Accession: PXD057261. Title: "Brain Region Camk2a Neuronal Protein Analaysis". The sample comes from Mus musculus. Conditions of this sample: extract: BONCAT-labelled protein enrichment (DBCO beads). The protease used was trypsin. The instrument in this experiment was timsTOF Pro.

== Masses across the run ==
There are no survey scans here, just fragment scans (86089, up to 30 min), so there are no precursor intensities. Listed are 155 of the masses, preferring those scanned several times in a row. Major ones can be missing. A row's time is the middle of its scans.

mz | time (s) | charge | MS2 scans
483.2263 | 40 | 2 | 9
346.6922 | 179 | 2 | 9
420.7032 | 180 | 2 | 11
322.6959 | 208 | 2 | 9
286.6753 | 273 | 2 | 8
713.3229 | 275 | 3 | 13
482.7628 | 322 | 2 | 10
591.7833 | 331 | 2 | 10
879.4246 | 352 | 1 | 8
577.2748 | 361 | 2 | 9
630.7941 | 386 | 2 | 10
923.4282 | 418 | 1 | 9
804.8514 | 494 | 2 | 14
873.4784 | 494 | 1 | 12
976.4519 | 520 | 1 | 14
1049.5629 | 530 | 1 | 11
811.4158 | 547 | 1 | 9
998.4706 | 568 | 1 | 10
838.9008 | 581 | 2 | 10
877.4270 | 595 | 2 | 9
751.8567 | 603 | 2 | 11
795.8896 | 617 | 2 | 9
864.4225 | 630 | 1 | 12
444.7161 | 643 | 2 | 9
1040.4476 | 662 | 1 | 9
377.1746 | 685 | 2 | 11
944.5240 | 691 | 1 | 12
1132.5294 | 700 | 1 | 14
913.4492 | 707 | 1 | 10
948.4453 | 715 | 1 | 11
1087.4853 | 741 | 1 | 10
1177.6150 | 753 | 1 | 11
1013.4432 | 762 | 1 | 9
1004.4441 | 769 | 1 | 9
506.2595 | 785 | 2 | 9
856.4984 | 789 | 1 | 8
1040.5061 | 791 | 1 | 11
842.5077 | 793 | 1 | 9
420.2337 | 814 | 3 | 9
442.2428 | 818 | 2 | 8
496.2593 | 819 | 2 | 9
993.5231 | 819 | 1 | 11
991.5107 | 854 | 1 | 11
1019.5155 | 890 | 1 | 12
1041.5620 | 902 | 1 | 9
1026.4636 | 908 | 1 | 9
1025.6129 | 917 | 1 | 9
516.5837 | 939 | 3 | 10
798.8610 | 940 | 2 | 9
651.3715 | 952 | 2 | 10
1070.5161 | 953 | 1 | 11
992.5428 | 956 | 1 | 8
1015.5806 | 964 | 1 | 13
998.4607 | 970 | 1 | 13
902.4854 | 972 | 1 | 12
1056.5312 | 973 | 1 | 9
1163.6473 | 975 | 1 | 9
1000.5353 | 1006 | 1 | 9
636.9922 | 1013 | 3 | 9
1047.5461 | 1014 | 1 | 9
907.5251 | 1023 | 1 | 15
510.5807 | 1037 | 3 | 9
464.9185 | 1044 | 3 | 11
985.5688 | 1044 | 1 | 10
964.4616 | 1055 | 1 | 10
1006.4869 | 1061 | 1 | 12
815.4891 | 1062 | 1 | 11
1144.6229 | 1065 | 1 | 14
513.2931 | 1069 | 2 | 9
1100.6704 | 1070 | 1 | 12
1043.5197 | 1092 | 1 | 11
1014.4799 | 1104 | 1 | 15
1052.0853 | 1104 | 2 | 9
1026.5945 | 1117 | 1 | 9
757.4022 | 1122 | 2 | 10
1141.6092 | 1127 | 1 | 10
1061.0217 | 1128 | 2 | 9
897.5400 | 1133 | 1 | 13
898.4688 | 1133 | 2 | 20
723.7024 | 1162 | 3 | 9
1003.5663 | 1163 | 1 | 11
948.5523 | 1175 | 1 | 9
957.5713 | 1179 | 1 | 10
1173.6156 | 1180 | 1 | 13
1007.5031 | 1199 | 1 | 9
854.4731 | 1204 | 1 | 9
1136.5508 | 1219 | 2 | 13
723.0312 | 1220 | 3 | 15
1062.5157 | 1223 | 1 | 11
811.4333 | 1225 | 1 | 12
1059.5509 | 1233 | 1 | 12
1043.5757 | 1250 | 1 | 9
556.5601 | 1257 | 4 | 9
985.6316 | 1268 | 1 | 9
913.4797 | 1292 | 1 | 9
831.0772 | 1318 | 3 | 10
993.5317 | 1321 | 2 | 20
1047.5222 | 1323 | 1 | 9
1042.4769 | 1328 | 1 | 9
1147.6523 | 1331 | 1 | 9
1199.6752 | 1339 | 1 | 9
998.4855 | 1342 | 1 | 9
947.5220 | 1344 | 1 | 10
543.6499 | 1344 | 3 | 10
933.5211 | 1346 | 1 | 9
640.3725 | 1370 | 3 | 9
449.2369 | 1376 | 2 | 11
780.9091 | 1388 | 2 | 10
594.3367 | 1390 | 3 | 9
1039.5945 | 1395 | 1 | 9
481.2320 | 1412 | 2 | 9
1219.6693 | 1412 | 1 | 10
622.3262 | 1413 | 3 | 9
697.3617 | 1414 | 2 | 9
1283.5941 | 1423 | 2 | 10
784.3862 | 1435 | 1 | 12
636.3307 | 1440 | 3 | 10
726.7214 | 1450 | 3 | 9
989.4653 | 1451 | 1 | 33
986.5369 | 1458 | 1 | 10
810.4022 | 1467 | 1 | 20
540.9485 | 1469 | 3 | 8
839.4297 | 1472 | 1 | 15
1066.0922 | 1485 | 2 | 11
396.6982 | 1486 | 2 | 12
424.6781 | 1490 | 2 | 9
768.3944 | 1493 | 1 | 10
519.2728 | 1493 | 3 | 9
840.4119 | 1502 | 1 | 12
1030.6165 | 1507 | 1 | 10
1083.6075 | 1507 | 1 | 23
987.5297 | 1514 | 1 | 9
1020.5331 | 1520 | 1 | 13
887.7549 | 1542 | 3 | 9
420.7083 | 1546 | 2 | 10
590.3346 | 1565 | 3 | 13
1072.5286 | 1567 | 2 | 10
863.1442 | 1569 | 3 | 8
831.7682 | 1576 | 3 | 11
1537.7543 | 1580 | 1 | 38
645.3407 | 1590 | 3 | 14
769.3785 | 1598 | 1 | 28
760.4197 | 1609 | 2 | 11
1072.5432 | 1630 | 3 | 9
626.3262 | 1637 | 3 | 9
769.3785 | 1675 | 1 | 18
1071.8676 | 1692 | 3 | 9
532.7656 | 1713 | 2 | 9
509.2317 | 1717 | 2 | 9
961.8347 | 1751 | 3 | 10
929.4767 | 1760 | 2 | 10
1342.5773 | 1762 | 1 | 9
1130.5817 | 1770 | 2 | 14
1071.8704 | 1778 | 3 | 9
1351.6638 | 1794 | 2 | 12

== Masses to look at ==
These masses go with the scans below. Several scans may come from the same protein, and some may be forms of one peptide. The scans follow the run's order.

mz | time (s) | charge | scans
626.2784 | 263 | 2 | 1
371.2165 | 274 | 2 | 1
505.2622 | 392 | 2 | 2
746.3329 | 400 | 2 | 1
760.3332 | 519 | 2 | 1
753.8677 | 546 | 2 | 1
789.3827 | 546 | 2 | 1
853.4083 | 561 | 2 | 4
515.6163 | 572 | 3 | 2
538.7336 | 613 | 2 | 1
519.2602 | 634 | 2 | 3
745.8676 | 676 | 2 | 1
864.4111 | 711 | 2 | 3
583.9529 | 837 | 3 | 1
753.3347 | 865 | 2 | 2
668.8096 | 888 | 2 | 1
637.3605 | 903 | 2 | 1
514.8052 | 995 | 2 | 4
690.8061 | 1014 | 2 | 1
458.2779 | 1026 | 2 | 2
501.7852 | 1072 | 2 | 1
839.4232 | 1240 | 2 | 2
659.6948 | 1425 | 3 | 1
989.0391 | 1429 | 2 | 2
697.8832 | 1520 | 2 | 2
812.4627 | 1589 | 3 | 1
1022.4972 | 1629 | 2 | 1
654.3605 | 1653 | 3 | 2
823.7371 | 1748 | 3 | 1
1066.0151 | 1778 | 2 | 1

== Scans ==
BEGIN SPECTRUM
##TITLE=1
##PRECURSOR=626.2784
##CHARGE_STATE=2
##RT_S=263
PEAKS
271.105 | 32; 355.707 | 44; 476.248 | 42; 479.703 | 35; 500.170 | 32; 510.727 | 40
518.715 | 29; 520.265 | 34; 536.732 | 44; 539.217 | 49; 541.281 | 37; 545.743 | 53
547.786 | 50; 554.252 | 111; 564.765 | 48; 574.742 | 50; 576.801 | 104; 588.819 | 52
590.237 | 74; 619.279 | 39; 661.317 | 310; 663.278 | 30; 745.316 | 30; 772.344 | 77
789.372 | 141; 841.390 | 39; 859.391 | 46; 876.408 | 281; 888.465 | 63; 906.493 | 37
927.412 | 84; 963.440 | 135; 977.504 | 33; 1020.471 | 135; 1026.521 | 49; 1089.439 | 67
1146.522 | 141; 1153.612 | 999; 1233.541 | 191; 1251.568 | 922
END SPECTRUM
Best match: SGSGSSQADQEAK
Estimated probability: 99%
Runners-up: none found
Fragment annotation:
y6: 661.32
y8: 876.41
y7: 789.37
y12-H2O: 1146.52
y9: 963.44
y10: 1020.47
y11^2: 554.25
y7-NH3: 772.34
y11-NH3^2: 545.74
y8-NH3: 859.39
y10^2: 510.73
b4-H2O: 271.11

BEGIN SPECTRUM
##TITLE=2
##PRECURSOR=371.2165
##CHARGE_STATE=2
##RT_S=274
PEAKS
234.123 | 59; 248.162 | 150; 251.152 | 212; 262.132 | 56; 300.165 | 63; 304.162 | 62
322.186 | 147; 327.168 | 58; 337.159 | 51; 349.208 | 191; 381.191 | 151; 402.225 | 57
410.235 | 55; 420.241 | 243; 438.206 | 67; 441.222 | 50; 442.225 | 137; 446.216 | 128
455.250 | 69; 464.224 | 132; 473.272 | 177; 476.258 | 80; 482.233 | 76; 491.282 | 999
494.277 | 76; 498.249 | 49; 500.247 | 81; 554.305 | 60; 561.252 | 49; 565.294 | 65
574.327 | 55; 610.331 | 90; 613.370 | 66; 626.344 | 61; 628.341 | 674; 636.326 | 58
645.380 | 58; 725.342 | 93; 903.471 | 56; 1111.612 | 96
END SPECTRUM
Best match: LHAATTK
Estimated probability: 99%
Runners-up: none found
Fragment annotation:
y5: 491.28
y6: 628.34
y4: 420.24
b2: 251.15
y3: 349.21
y5-H2O: 473.27
internal-HAAT: 381.19
y2: 248.16
b3: 322.19
y6-H2O: 610.33
b5-H2O: 476.26
b5: 494.28

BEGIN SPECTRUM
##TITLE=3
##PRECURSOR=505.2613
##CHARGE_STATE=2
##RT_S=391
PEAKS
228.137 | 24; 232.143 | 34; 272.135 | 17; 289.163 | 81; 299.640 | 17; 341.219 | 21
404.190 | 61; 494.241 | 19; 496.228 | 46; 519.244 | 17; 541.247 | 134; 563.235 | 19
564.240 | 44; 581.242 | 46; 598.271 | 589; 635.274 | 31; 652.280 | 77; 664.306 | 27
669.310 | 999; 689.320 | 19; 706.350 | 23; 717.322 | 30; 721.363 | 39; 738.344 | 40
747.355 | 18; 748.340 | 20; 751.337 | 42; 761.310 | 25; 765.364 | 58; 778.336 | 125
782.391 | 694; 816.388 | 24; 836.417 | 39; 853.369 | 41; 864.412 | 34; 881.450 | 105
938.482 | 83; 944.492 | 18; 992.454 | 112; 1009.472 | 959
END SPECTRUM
Best match: AGVLAGHDNR
Estimated probability: 99%
Runners-up: none found
Fragment annotation:
y6: 669.31
y7: 782.39
y5: 598.27
y4: 541.25
y8: 881.45
y9: 938.48
y2: 289.16
y6-NH3: 652.28
y3: 404.19
y7-NH3: 765.36
y5-NH3: 581.24
b8: 721.36
b3: 228.14
b4: 341.22
y5^2: 299.64
y2-NH3: 272.14

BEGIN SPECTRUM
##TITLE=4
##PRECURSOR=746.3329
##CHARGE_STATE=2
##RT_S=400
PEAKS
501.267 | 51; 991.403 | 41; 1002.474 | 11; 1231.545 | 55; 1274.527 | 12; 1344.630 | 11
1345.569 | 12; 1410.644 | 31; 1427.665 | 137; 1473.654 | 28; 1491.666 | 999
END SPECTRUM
Best match: M[Oxidation]LGGDEEKDPDAAK
Estimated probability: 90%
Runners-up: none found
Fragment annotation:
precursor: 1491.67
y12: 1231.55
y5: 501.27
b9: 991.40
b13: 1345.57
b12: 1274.53
y13: 1344.63
y9: 1002.47

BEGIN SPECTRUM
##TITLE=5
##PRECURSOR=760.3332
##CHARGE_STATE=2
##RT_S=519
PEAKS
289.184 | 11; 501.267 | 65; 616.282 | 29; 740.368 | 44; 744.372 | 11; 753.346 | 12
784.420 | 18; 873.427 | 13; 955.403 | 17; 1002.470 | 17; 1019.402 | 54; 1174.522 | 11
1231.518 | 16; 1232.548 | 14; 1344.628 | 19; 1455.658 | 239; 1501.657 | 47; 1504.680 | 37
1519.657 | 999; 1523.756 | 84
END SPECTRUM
Best match: [Formyl]-M[Oxidation]LGGDEEKDPDAAK
Estimated probability: 40%
Runners-up: none found
Fragment annotation:
precursor: 1519.66
y5: 501.27
b9: 1019.40
y6: 616.28
y13: 1344.63
b9-CH4SO: 955.40
y9: 1002.47
y8: 873.43
y11: 1174.52
y3: 289.18

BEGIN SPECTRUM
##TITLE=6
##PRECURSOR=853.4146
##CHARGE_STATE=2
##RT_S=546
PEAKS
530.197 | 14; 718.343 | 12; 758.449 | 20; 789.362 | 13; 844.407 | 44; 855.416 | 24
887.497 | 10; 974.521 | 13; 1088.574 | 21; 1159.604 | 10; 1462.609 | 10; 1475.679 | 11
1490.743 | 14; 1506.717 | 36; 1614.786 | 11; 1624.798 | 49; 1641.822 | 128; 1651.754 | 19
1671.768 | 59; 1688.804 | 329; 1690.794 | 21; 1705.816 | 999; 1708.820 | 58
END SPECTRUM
Best match: QAAM[Oxidation]EANSEGSLTRPK
Estimated probability: 90%
Runners-up: none found
Fragment annotation:
precursor: 1705.82
precursor-H2O^2: 844.41
y14: 1506.72
y10: 1088.57
y7: 758.45
y9: 974.52
y13^2: 718.34
y11: 1159.60
y8: 887.50

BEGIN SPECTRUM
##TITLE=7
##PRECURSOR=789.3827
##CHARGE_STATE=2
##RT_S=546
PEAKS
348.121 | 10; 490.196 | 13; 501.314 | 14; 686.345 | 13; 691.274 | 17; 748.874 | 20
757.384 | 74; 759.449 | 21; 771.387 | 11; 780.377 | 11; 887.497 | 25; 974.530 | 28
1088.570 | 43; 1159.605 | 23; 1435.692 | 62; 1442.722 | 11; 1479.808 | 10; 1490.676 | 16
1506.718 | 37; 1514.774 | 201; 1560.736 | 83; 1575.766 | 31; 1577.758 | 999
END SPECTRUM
Compared with scan 6, this peptide measures about 128.06 Da lighter. Shared peaks include scan 6's y8, y9, y10, y11 and y14.
Best match: AAM[Oxidation]EANSEGSLTRPK
Estimated probability: 99%
Runners-up: none found
Fragment annotation:
precursor: 1577.76
precursor-CH4SO^2: 757.38
y13: 1435.69
y10: 1088.57
y14: 1506.72
y9: 974.53
y8: 887.50
y11: 1159.61
b7: 691.27
y4: 501.31
b5: 490.20
precursor-H2O^2: 780.38
y14-CH4SO: 1442.72

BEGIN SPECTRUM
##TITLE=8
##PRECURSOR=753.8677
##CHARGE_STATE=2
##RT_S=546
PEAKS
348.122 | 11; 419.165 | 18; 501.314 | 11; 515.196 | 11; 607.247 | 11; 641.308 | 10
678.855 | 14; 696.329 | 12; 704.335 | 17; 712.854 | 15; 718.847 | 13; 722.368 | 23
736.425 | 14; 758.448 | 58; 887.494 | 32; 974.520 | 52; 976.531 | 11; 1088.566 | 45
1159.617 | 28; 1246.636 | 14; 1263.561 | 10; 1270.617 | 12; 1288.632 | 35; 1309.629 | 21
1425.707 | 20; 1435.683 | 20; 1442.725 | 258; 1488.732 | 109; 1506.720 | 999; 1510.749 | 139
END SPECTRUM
Relative to scan 7, the neutral mass is about 71.03 Da lighter. Shared peaks include scan 7's y4, y8, y9, y10, y11 and y13. Moved by the same mass: that scan's b5 to 419.17 (b4 here).
Best match: AM[Oxidation]EANSEGSLTRPK
Estimated probability: 99%
Runners-up: none found
Fragment annotation:
precursor: 1506.72
y7: 758.45
y9: 974.52
y10: 1088.57
y12: 1288.63
y8: 887.49
y11: 1159.62
y13: 1435.68
b4: 419.17
y4: 501.31
b3: 348.12
b5-H2O: 515.20
b12: 1263.56

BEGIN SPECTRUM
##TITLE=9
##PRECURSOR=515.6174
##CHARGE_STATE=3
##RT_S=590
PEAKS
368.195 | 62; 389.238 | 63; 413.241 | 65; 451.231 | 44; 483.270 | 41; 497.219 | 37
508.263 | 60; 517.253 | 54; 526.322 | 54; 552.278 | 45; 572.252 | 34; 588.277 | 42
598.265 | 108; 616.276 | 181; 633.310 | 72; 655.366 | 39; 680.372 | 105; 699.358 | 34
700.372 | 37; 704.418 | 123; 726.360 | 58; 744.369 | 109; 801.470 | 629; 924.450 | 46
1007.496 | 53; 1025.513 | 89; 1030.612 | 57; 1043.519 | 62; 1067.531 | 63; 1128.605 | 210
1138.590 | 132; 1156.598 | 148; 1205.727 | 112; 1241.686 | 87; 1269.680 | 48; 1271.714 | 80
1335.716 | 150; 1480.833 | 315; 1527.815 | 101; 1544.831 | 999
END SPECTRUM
Best match: QVAS[Dehydrated]M[Oxidation]TKPTTIIEK
Estimated probability: 70%
Runners-up: none found
Fragment annotation:
precursor: 1544.83
y7: 801.47
a11: 1128.61
b6: 616.28
b11: 1156.60
b11-H2O: 1138.59
y6: 704.42
b7: 744.37
b6-H2O: 598.27
b7-CH4SO: 680.37
b10-H2O: 1025.51
a12: 1241.69
internal-PTTI: 413.24
y3: 389.24
b4: 368.20
b10: 1043.52
b7-H2O: 726.36
y9: 1030.61
internal-PTTII: 526.32
b12: 1269.68
b9-H2O: 924.45
b6-CH4SO: 552.28
b5-CH4SO: 451.23
a6: 588.28
internal-PTTIIE: 655.37
y13-NH3^2: 700.37
b5-H2O: 497.22

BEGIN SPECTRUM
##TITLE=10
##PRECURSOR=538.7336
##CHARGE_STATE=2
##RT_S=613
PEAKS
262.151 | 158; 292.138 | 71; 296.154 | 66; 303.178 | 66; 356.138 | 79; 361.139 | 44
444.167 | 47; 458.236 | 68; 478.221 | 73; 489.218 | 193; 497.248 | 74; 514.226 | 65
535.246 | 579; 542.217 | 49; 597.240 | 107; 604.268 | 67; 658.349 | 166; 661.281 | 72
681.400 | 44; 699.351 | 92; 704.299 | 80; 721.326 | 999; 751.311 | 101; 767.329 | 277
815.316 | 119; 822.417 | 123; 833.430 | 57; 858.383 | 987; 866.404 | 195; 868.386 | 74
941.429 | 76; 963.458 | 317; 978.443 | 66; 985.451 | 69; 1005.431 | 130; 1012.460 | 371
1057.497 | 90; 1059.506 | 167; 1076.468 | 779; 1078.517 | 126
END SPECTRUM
Best match: AM[Oxidation]HWGTDSR
Estimated probability: 99%
Runners-up: none found
Fragment annotation:
y6: 721.33
y7: 858.38
y5: 535.25
y2: 262.15
b7: 815.32
b7-CH4SO: 751.31
y6-NH3: 704.30
b3: 356.14
y4: 478.22
b3-CH4SO: 292.14
a4: 514.23
b4: 542.22

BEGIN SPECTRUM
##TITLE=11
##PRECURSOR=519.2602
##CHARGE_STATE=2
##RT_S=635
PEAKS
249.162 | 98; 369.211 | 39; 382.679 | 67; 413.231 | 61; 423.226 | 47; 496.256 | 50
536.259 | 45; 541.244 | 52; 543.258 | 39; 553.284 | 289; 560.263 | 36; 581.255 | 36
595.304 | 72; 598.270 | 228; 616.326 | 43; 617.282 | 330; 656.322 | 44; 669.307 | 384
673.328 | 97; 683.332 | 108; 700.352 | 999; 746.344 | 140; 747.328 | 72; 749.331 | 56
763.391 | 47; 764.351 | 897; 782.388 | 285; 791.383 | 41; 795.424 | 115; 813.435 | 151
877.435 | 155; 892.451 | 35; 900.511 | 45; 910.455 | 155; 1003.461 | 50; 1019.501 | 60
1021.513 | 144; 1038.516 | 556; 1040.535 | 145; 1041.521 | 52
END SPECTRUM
Best match: not identified

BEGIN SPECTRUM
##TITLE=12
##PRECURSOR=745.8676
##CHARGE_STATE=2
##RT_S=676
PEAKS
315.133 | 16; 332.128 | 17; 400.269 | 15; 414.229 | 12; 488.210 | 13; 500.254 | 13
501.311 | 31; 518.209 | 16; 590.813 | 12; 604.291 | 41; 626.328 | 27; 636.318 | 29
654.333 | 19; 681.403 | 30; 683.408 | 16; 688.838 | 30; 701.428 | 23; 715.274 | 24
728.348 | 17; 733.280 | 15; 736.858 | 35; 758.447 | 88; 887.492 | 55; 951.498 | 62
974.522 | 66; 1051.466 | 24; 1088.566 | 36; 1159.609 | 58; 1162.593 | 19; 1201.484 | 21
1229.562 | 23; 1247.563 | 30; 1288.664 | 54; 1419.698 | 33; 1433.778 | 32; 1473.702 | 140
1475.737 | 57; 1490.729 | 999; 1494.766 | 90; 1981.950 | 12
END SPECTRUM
Compared with scan 8, the neutral mass is about 16.00 Da lighter. The peaks in common include that scan's y4, y7, y8, y9, y10 and y11. Moved by the same mass: scan 8's b3 to 332.13, b12 to 1247.56, y13 to 1419.70.
Best match: AMEANSEGSLTRPK
Estimated probability: 99%
Runners-up: none found
Fragment annotation:
precursor: 1490.73
y7: 758.45
y9: 974.52
y11: 1159.61
y8: 887.49
y12: 1288.66
y10: 1088.57
precursor-H2O^2: 736.86
y13: 1419.70
y4: 501.31
b12: 1247.56
y12-NH3^2: 636.32
b7-H2O: 715.27
b12-H2O: 1229.56
y6: 701.43
b3: 332.13
y6-H2O: 683.41
y3: 400.27
b7: 733.28

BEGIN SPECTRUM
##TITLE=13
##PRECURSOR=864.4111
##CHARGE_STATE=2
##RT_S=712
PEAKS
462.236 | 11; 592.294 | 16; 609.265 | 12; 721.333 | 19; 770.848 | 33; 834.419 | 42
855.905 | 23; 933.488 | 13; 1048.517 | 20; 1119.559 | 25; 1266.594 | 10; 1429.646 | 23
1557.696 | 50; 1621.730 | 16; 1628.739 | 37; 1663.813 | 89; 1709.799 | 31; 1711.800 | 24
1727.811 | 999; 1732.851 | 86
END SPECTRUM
Best match: VAQYM[Oxidation]ADVLEDSKDK
Estimated probability: 99%
Runners-up: none found
Fragment annotation:
precursor: 1727.81
y13: 1557.70
y7: 834.42
y14: 1628.74
y13-NH3^2: 770.85
y10: 1119.56
precursor-NH3^2: 855.91
y12: 1429.65
y9: 1048.52
y6: 721.33
y5: 592.29
y8: 933.49
b5: 609.27
b4: 462.24
y11: 1266.59

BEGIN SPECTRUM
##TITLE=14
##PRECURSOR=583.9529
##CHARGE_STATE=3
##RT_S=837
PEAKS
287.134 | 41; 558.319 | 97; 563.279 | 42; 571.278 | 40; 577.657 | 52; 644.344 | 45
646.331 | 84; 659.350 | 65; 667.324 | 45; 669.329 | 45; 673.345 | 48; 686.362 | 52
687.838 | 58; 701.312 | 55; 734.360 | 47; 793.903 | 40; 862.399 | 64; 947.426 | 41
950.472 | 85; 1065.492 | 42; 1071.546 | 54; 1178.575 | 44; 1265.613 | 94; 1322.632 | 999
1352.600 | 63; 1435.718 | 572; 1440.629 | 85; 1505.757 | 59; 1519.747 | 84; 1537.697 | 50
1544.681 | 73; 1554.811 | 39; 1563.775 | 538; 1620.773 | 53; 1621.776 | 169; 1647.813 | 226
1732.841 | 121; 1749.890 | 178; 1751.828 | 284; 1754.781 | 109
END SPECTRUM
Best match: GEGAIGSLDYTPEERR
Estimated probability: 99%
Runners-up: none found
Fragment annotation:
y11: 1322.63
y12: 1435.72
y14: 1563.78
y10: 1265.61
y7: 950.47
y5: 686.36
y5-NH3: 669.33
y9: 1178.58
y8: 1065.49

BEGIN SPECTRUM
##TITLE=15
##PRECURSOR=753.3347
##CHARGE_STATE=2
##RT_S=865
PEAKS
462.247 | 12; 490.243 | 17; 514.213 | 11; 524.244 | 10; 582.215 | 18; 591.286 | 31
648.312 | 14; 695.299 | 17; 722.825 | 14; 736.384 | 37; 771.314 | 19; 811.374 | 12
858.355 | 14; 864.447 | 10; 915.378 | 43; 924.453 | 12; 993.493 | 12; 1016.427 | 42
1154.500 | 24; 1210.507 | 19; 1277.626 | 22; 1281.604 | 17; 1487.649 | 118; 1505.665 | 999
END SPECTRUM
Best match: [Glu->pyro-Glu]-ELAGHTGYLSC[Carbamidomethyl]C[Carbamidomethyl]R
Estimated probability: 65%
Runners-up: none found
Fragment annotation:
precursor: 1505.67
y7: 915.38
y8: 1016.43
b6: 591.29
y10: 1210.51
y4: 582.22
b5: 490.24
y5: 695.30
y6: 858.36
b7: 648.31
b9: 924.45
a5: 462.25
b10-H2O: 993.49
b8: 811.37

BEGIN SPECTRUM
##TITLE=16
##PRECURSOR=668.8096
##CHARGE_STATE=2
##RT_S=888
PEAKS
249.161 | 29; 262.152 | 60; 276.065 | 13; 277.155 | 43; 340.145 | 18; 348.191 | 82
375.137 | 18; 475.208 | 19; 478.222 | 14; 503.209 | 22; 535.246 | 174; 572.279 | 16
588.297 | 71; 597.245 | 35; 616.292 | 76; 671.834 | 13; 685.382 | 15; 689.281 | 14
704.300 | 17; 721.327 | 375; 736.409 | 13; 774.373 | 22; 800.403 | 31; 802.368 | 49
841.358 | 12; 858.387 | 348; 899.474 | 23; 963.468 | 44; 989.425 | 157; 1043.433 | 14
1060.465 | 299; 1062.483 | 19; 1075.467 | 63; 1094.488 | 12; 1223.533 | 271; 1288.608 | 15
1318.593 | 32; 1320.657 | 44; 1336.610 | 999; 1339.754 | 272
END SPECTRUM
Relative to scan 10, the neutral mass is about 260.15 Da heavier. Shared peaks include scan 10's y2, y4, y5, y6 and y7. Shifted by that mass: scan 10's b3 to 616.29 (b5 here), b4 to 802.37 (b6 here), b7 to 1075.47 (b9 here).
Best match: IYAMHWGTDSR
Estimated probability: 99%
Runners-up: none found
Fragment annotation:
precursor: 1336.61
y6: 721.33
y7: 858.39
y9: 1060.47
y10: 1223.53
y5: 535.25
y8: 989.43
b3: 348.19
b5: 616.29
a5: 588.30
b9: 1075.47
y2: 262.15
b6: 802.37
b2: 277.16
a2: 249.16
internal-YAMH: 503.21
a6: 774.37
internal-AMH: 340.15
y6-NH3: 704.30
y4: 478.22
y9-NH3: 1043.43
y7-NH3: 841.36

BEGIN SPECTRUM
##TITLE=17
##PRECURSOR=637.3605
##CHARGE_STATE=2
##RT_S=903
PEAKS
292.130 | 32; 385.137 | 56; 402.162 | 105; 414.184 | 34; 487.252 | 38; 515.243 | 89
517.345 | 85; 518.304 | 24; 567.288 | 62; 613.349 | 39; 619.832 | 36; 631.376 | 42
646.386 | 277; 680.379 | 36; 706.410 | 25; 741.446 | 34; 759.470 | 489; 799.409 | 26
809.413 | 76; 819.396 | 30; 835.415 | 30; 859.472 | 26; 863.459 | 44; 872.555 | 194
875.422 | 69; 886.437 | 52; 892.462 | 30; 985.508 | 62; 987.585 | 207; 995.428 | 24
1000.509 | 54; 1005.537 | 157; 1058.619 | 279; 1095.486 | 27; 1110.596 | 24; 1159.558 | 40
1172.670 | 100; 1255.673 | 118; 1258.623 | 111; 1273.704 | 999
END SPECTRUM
Best match: TNADIIETLRK
Estimated probability: 99%
Runners-up: none found
Fragment annotation:
precursor: 1273.70
y6: 759.47
y9: 1058.62
y5: 646.39
y8: 987.59
y7: 872.56
b4: 402.16
y10: 1172.67
b5: 515.24
y4: 517.35
b4-NH3: 385.14
a5: 487.25

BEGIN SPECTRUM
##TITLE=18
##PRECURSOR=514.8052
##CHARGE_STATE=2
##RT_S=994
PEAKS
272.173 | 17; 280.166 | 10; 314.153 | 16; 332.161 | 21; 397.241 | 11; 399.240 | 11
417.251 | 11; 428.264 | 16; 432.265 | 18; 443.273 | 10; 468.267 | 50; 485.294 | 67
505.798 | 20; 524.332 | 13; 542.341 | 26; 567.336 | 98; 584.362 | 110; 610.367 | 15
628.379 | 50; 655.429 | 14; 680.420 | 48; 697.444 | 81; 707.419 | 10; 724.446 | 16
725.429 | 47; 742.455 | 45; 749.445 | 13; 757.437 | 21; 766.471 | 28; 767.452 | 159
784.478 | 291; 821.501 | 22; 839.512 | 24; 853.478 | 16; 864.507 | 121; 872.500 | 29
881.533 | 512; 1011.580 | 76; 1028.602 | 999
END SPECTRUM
Best match: no confident match

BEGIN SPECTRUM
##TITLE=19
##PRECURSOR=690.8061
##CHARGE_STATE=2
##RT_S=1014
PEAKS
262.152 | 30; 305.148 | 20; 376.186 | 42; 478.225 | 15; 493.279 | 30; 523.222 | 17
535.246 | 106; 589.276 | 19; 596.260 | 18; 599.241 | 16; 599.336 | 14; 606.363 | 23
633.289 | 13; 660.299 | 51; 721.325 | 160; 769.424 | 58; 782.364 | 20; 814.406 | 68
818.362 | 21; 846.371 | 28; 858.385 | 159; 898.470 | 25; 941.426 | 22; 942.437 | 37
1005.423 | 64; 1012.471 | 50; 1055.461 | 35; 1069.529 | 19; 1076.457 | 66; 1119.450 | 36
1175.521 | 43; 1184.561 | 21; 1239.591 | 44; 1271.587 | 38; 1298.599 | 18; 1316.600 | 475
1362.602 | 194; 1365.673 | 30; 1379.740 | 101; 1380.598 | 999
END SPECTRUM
Against scan 16, this peptide measures about 43.99 Da heavier. The peaks in common include that scan's y2, y4, y5, y6 and y7. Moved by the same mass: that scan's b9 to 1119.45.
Best match: [Formyl]-IYAM[Oxidation]HWGTDSR
Estimated probability: 85%
Runners-up: none found
Fragment annotation:
precursor: 1380.60
y6: 721.33
y7: 858.39
y5: 535.25
y9: 1076.46
y8: 1005.42
y10-CH4SO: 1175.52
b3: 376.19
b9: 1119.45
b9-CH4SO: 1055.46
y2: 262.15
y8-CH4SO: 941.43
b2: 305.15
b6-CH4SO: 782.36
b4: 523.22
y4: 478.23

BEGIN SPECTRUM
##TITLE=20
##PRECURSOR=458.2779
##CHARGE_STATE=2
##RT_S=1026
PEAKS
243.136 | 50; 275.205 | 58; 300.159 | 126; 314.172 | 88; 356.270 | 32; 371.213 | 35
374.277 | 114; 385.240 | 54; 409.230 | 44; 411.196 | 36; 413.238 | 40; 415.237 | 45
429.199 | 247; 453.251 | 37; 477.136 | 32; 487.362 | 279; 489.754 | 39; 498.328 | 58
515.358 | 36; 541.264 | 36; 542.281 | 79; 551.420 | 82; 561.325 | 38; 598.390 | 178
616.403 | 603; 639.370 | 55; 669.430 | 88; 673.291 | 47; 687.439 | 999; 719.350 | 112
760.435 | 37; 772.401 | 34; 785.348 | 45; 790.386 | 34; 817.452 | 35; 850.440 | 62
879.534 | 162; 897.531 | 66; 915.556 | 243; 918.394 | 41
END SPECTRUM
Best match: [Formyl]-SLAEIVKK
Estimated probability: 90%
Runners-up: none found
Fragment annotation:
y6: 687.44
y5: 616.40
y4: 487.36
b4: 429.20
precursor: 915.56
y5-H2O: 598.39
b3: 300.16
y3: 374.28
internal-LAE: 314.17
y6-H2O: 669.43
b5: 542.28
y2: 275.21
internal-EI: 243.14
internal-AEIV: 413.24

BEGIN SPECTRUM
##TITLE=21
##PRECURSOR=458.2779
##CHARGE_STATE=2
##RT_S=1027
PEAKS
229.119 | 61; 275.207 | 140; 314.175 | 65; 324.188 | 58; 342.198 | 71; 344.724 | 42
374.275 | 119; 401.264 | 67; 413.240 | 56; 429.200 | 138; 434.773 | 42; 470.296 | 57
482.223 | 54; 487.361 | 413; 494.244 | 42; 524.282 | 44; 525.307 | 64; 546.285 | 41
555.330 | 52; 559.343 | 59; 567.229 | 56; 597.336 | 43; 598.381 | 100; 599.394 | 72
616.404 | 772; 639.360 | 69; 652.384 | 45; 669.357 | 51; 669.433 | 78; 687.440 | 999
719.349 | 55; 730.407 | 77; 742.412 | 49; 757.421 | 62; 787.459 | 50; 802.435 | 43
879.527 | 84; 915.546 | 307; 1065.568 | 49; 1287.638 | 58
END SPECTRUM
Same precursor as scan 20 and at about the same time. Shared peaks include that scan's b4, y2, y3, y4, y5 and y6.
Best match: [Formyl]-SLAEIVKK
Estimated probability: 80%
Runners-up: none found
Fragment annotation:
y6: 687.44
y5: 616.40
y4: 487.36
precursor: 915.55
y2: 275.21
b4: 429.20
y3: 374.28
y6-H2O: 669.43
b2: 229.12
internal-EIVK: 470.30
internal-AEIV: 413.24

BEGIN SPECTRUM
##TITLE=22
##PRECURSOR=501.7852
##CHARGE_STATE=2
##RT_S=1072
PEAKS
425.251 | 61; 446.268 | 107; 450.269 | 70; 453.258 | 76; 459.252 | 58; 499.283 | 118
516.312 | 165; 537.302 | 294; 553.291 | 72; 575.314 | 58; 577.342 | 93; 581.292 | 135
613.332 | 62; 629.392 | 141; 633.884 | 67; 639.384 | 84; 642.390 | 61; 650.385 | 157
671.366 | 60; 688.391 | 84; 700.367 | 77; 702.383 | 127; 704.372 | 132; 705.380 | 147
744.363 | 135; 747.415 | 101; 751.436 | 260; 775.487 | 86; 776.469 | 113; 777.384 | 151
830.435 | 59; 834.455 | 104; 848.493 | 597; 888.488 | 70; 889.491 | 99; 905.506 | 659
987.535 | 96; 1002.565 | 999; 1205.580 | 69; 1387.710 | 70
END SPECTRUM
Best match: PGPTLSFVGK
Estimated probability: 99%
Runners-up: none found
Fragment annotation:
precursor: 1002.57
y9: 905.51
y8: 848.49
y5: 537.30
y7: 751.44
y6: 650.39
b7: 700.37
y9^2: 453.26
b6: 553.29
y4: 450.27
y9-NH3: 888.49

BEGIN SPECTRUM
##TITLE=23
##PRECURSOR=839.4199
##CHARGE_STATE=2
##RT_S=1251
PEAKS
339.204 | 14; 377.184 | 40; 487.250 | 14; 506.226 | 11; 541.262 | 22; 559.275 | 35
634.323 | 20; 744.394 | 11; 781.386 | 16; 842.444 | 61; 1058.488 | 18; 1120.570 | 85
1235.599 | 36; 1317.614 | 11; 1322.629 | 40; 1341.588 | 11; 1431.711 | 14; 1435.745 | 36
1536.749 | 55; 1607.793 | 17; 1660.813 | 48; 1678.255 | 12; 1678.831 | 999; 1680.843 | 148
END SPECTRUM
Best match: unassigned

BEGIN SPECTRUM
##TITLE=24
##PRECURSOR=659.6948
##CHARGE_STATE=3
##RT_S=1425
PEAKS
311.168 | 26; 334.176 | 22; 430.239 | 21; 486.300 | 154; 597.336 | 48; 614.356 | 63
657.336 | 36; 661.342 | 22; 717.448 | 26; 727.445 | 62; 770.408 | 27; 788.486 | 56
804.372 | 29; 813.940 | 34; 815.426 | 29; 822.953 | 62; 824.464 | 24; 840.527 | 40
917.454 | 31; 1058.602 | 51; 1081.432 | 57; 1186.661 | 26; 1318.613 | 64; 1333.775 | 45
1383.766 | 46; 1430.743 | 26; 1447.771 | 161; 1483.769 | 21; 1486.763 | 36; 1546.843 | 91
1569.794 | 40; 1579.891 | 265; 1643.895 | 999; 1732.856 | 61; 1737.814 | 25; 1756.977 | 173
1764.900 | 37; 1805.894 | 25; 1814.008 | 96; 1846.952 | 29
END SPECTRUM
Best match: YGLPVNFQAM[Oxidation]LLQPNKK
Estimated probability: 99%
Runners-up: none found
Fragment annotation:
y14: 1643.90
y14-CH4SO: 1579.89
y15: 1756.98
y12: 1447.77
y4: 486.30
y16: 1814.01
y13: 1546.84
y5: 614.36
y6: 727.45
y9: 1058.60
y5-NH3: 597.34
y12-CH4SO: 1383.77
y7: 840.53
internal-PVNFQA: 657.34
y14-NH3^2: 813.94
y12-NH3: 1430.74
y10: 1186.66
b3: 334.18

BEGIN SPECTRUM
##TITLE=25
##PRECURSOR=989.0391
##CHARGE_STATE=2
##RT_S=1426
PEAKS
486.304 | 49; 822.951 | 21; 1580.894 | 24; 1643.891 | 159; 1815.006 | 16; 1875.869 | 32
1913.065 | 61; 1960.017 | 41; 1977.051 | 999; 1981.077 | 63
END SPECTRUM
Best match: YGLPVNFQAM[Oxidation]LLQPNKK
Estimated probability: 60%
Runners-up: none found
Fragment annotation:
precursor: 1977.05
y14: 1643.89
y4: 486.30

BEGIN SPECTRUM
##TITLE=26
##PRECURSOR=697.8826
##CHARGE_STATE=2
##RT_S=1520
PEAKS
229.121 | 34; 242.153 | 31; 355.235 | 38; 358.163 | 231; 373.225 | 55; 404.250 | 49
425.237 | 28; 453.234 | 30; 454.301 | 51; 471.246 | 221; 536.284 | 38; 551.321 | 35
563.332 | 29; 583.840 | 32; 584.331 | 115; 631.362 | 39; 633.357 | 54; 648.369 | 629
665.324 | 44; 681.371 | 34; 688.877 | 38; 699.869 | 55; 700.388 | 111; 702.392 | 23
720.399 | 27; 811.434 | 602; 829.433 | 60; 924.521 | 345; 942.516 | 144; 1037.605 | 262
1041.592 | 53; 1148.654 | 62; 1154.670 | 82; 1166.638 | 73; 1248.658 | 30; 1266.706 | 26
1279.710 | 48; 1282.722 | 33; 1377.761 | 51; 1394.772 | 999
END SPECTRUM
Best match: DLELLYPFKEK
Estimated probability: 99%
Runners-up: none found
Fragment annotation:
y5: 648.37
y6: 811.43
y7: 924.52
y8: 1037.61
b3: 358.16
b4: 471.25
b5: 584.33
y9: 1166.64
y9-H2O: 1148.65
internal-PFK: 373.23
y3: 404.25
y10: 1279.71
y10-H2O^2: 631.36
internal-YPFK: 536.28
precursor-H2O^2: 688.88
y4: 551.32
b2: 229.12
b10: 1248.66
b4-H2O: 453.23

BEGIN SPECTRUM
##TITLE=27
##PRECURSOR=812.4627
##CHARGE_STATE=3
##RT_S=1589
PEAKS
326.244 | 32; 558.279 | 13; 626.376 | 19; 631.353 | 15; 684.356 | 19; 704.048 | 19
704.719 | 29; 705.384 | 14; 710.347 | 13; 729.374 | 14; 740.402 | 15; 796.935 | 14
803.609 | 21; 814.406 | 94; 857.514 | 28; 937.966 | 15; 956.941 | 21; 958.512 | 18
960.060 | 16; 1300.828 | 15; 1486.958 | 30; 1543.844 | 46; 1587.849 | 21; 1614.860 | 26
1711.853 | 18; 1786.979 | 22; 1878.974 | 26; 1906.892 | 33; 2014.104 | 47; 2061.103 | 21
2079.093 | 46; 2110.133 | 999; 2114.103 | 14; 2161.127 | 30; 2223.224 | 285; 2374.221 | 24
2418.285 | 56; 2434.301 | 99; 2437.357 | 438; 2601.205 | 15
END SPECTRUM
Best match: IVLPPEYPM[Oxidation]KPPSIILLTANGR
Estimated probability: 90%
Runners-up: none found
Fragment annotation:
y19: 2110.13
y20: 2223.22
b3: 326.24
y8: 857.51
y16: 1786.98
y19^3: 704.05
y12^2: 626.38
y17^2: 958.51
y6: 631.35

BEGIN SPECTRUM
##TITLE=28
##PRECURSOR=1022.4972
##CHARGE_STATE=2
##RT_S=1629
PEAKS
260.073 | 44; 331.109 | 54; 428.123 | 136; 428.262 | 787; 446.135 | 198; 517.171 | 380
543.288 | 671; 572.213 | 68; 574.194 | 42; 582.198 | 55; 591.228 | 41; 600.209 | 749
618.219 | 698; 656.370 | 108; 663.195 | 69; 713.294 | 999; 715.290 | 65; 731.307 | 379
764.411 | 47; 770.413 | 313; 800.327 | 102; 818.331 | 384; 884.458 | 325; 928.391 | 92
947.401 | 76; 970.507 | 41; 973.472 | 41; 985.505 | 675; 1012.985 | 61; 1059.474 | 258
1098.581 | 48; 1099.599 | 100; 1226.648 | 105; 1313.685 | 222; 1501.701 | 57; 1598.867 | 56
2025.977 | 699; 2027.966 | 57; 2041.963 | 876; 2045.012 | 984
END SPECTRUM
Best match: [Formyl]-AC[Carbamidomethyl]ADATLSQITNNIDPVGR
Estimated probability: 90%
Runners-up: none found
Fragment annotation:
b7-H2O: 713.29
y4: 428.26
b6-H2O: 600.21
b6: 618.22
y9: 985.51
y5: 543.29
b8: 818.33
b5: 517.17
b7: 731.31
y8: 884.46
y7: 770.41
b10: 1059.47
y12: 1313.69
b4: 446.14
b4-H2O: 428.12
y6: 656.37
y11: 1226.65
b8-H2O: 800.33
b9-H2O: 928.39
b14: 1501.70
y15: 1598.87
b3: 331.11
y10: 1098.58
y14^2: 764.41
b2: 260.07

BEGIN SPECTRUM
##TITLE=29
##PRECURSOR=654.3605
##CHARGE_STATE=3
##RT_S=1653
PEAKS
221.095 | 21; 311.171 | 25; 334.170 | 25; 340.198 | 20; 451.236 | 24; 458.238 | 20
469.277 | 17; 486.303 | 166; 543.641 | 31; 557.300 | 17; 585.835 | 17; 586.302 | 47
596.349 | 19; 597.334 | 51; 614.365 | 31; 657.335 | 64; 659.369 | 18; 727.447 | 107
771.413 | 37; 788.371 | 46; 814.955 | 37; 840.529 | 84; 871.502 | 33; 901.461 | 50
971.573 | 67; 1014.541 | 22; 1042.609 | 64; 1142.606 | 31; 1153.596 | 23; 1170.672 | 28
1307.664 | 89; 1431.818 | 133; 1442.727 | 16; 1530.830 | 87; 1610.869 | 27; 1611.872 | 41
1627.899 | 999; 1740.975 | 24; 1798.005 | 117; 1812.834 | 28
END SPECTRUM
Compared with scan 24, the neutral mass is about 16.00 Da lighter. Recurring here: scan 24's b3, y4, y5, y6 and y7. Moved by the same mass: scan 24's y9 to 1042.61, y10 to 1170.67, y13 to 1530.83, y14 to 1627.90, y15 to 1740.98.
Best match: YGLPVNFQAMLLQPNKK
Estimated probability: 99%
Runners-up: none found
Fragment annotation:
y14: 1627.90
y4: 486.30
y16: 1798.01
y6: 727.45
y13: 1530.83
y7: 840.53
y8: 971.57
internal-PVNFQA: 657.34
y9: 1042.61
y5-NH3: 597.33
b8-H2O: 901.46
internal-PVNFQ: 586.30
y14-NH3 13C: 1611.87
y5: 614.37
y10: 1170.67
y14-NH3: 1610.87
b3: 334.17
internal-PVN: 311.17
y15: 1740.98
b2: 221.10
internal-PNK: 340.20
internal-PVNF: 458.24
y11^2: 659.37
y4-NH3: 469.28
y10^2: 585.84

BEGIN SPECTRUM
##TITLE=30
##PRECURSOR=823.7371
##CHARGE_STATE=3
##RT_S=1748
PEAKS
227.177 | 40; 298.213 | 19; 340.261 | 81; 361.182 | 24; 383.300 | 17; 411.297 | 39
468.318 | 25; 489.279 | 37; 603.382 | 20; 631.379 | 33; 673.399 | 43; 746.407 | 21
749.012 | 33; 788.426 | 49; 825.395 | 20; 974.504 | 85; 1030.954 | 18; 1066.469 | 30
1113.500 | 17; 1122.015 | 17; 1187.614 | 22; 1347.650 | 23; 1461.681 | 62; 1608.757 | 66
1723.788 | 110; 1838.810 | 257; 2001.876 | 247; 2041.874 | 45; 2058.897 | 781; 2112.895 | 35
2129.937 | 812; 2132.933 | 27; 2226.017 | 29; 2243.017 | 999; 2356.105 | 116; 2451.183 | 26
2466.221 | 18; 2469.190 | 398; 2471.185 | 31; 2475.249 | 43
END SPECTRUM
Best match: LLLAGYDDFNC[Carbamidomethyl]NVWDALKADR
Estimated probability: 99%
Runners-up: none found
Fragment annotation:
y19: 2243.02
y18: 2129.94
y17: 2058.90
precursor: 2469.19
y15: 1838.81
y16: 2001.88
y20: 2356.11
y14: 1723.79
y8: 974.50
b3: 340.26
y13: 1608.76
y12: 1461.68
y7: 788.43
y17-NH3: 2041.87
y6: 673.40
b2: 227.18
b4: 411.30
y4: 489.28
y18-NH3: 2112.90
b6: 631.38
b5: 468.32
y3: 361.18
y11: 1347.65
y10: 1187.61
b7: 746.41
a6: 603.38
internal-LLA: 298.21
a4: 383.30
y19^2: 1122.02
y19-NH3^2: 1113.50

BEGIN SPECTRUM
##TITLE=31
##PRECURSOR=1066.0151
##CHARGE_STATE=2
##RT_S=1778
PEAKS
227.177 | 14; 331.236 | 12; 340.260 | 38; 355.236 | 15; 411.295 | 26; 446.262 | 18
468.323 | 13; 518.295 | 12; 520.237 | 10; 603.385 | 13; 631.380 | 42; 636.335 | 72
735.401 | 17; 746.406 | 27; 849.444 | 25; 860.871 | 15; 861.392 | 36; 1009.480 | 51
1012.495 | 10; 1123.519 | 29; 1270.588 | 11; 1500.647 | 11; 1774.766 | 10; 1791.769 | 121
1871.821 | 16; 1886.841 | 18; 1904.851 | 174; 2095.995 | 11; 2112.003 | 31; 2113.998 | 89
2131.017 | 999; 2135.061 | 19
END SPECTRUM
Relative to scan 30, the neutral mass is about 338.17 Da lighter. Shared peaks include that scan's b2, b3, b4, b5, b6 and b7. Shifted by that mass: that scan's y8 to 636.34 (y5 here), y10 to 849.44 (y7 here), y11 to 1009.48 (y8 here), y12 to 1123.52 (y9 here), y13 to 1270.59 (y10 here).
Best match: LLLAGYDDFNC[Carbamidomethyl]NVW[Trp->Kynurenin]DALK
Estimated probability: 90%
Runners-up: none found
Fragment annotation:
precursor: 2131.02
y16: 1904.85
y15: 1791.77
y5: 636.34
y8: 1009.48
b6: 631.38
b3: 340.26
y9: 1123.52
b7: 746.41
b4: 411.30
y7: 849.44
y16-H2O: 1886.84
y4: 446.26
y6: 735.40
b16: 1871.82
y14^2: 860.87
internal-LLAG: 355.24
b2: 227.18
a6: 603.39
b5: 468.32
y3: 331.24
y10: 1270.59
y12: 1500.65
y15-NH3: 1774.77

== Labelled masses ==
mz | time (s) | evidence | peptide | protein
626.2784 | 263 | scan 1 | SGSGSSQADQEAK | Ube2j1
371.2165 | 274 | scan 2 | LHAATTK | Atp6v1c1
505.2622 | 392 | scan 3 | AGVLAGHDNR | Gnb1 (or a close relative)
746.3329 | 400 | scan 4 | M[Oxidation]LGGDEEKDPDAAK | Cplx1
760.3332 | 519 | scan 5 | [Formyl]-M[Oxidation]LGGDEEKDPDAAK (only a guess) | Cplx1, if the peptide is right
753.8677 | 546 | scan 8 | AM[Oxidation]EANSEGSLTRPK | Cplx1
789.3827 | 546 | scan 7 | AAM[Oxidation]EANSEGSLTRPK | Cplx1
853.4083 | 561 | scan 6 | QAAM[Oxidation]EANSEGSLTRPK | Cplx1
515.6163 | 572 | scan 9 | QVAS[Dehydrated]M[Oxidation]TKPTTIIEK (uncertain) | Fabp3, if the peptide is right
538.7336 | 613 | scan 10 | AM[Oxidation]HWGTDSR | Gnb1 (or a close relative)
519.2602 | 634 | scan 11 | not assigned | -
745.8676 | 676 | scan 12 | AMEANSEGSLTRPK | Cplx1
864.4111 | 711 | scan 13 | VAQYM[Oxidation]ADVLEDSKDK | Atp6v1c1
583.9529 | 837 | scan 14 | GEGAIGSLDYTPEERR | Ube2j1
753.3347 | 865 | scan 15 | [Glu->pyro-Glu]-ELAGHTGYLSC[Carbamidomethyl]C[Carbamidomethyl]R (uncertain) | Gnb1, if the peptide is right
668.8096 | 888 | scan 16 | IYAMHWGTDSR | Gnb1 (or a close relative)
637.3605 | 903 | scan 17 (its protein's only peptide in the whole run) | TNADIIETLRK | Mef2d (rests on one peptide)
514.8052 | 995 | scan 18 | not assigned | -
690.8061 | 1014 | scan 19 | [Formyl]-IYAM[Oxidation]HWGTDSR | Gnb1 (or a close relative)
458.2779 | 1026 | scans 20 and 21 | [Formyl]-SLAEIVKK | Atp6v1c1
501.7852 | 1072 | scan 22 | PGPTLSFVGK | Trir
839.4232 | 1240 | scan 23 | not assigned | -
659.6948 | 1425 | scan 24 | YGLPVNFQAM[Oxidation]LLQPNKK | Atp6v1c1
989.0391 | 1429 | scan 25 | YGLPVNFQAM[Oxidation]LLQPNKK (uncertain) | Atp6v1c1, if the peptide is right
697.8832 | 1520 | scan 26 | DLELLYPFKEK | Ephx1
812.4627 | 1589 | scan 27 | IVLPPEYPM[Oxidation]KPPSIILLTANGR | Ube2j1
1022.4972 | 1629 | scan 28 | [Formyl]-AC[Carbamidomethyl]ADATLSQITNNIDPVGR | Gnb1
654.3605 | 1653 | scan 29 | YGLPVNFQAMLLQPNKK | Atp6v1c1
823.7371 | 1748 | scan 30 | LLLAGYDDFNC[Carbamidomethyl]NVWDALKADR | Gnb1
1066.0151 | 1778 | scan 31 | LLLAGYDDFNC[Carbamidomethyl]NVW[Trp->Kynurenin]DALK | Gnb1

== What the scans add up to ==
- Scans 1, 14 and 27: 3 peptides of Ubiquitin-conjugating enzyme E2 J1 (Ube2j1, Q9JJZ4). These scans cover residues 62-83, 123-138 and 165-177 of its 318 residues.
- Scans 2, 13, 20, 24 and 29: 4 peptides of V-type proton ATPase subunit C 1 (Atp6v1c1, Q9Z1G3). These scans cover residues 22-28, 72-86, 165-172 and 310-326 of its 382 residues. Scans 21 and 25 may belong here too.
- Scans 3, 10, 16, 19, 28, 30 and 31: 6 peptides of Guanine nucleotide-binding protein G(I)/G(S)/G(T) subunit beta-1 (Gnb1, P62874). These scans cover residues 24-42, 58-68 and 284-314 of its 340 residues. 3 of the peptides could also come from a close relative. Scan 15 may belong here too.
- Scans 4, 6, 7, 8 and 12: 4 peptides of Complexin-1 (Cplx1, P63040). These scans cover residues 19-32 and 83-98 of its 134 residues. Scan 5 may belong here too.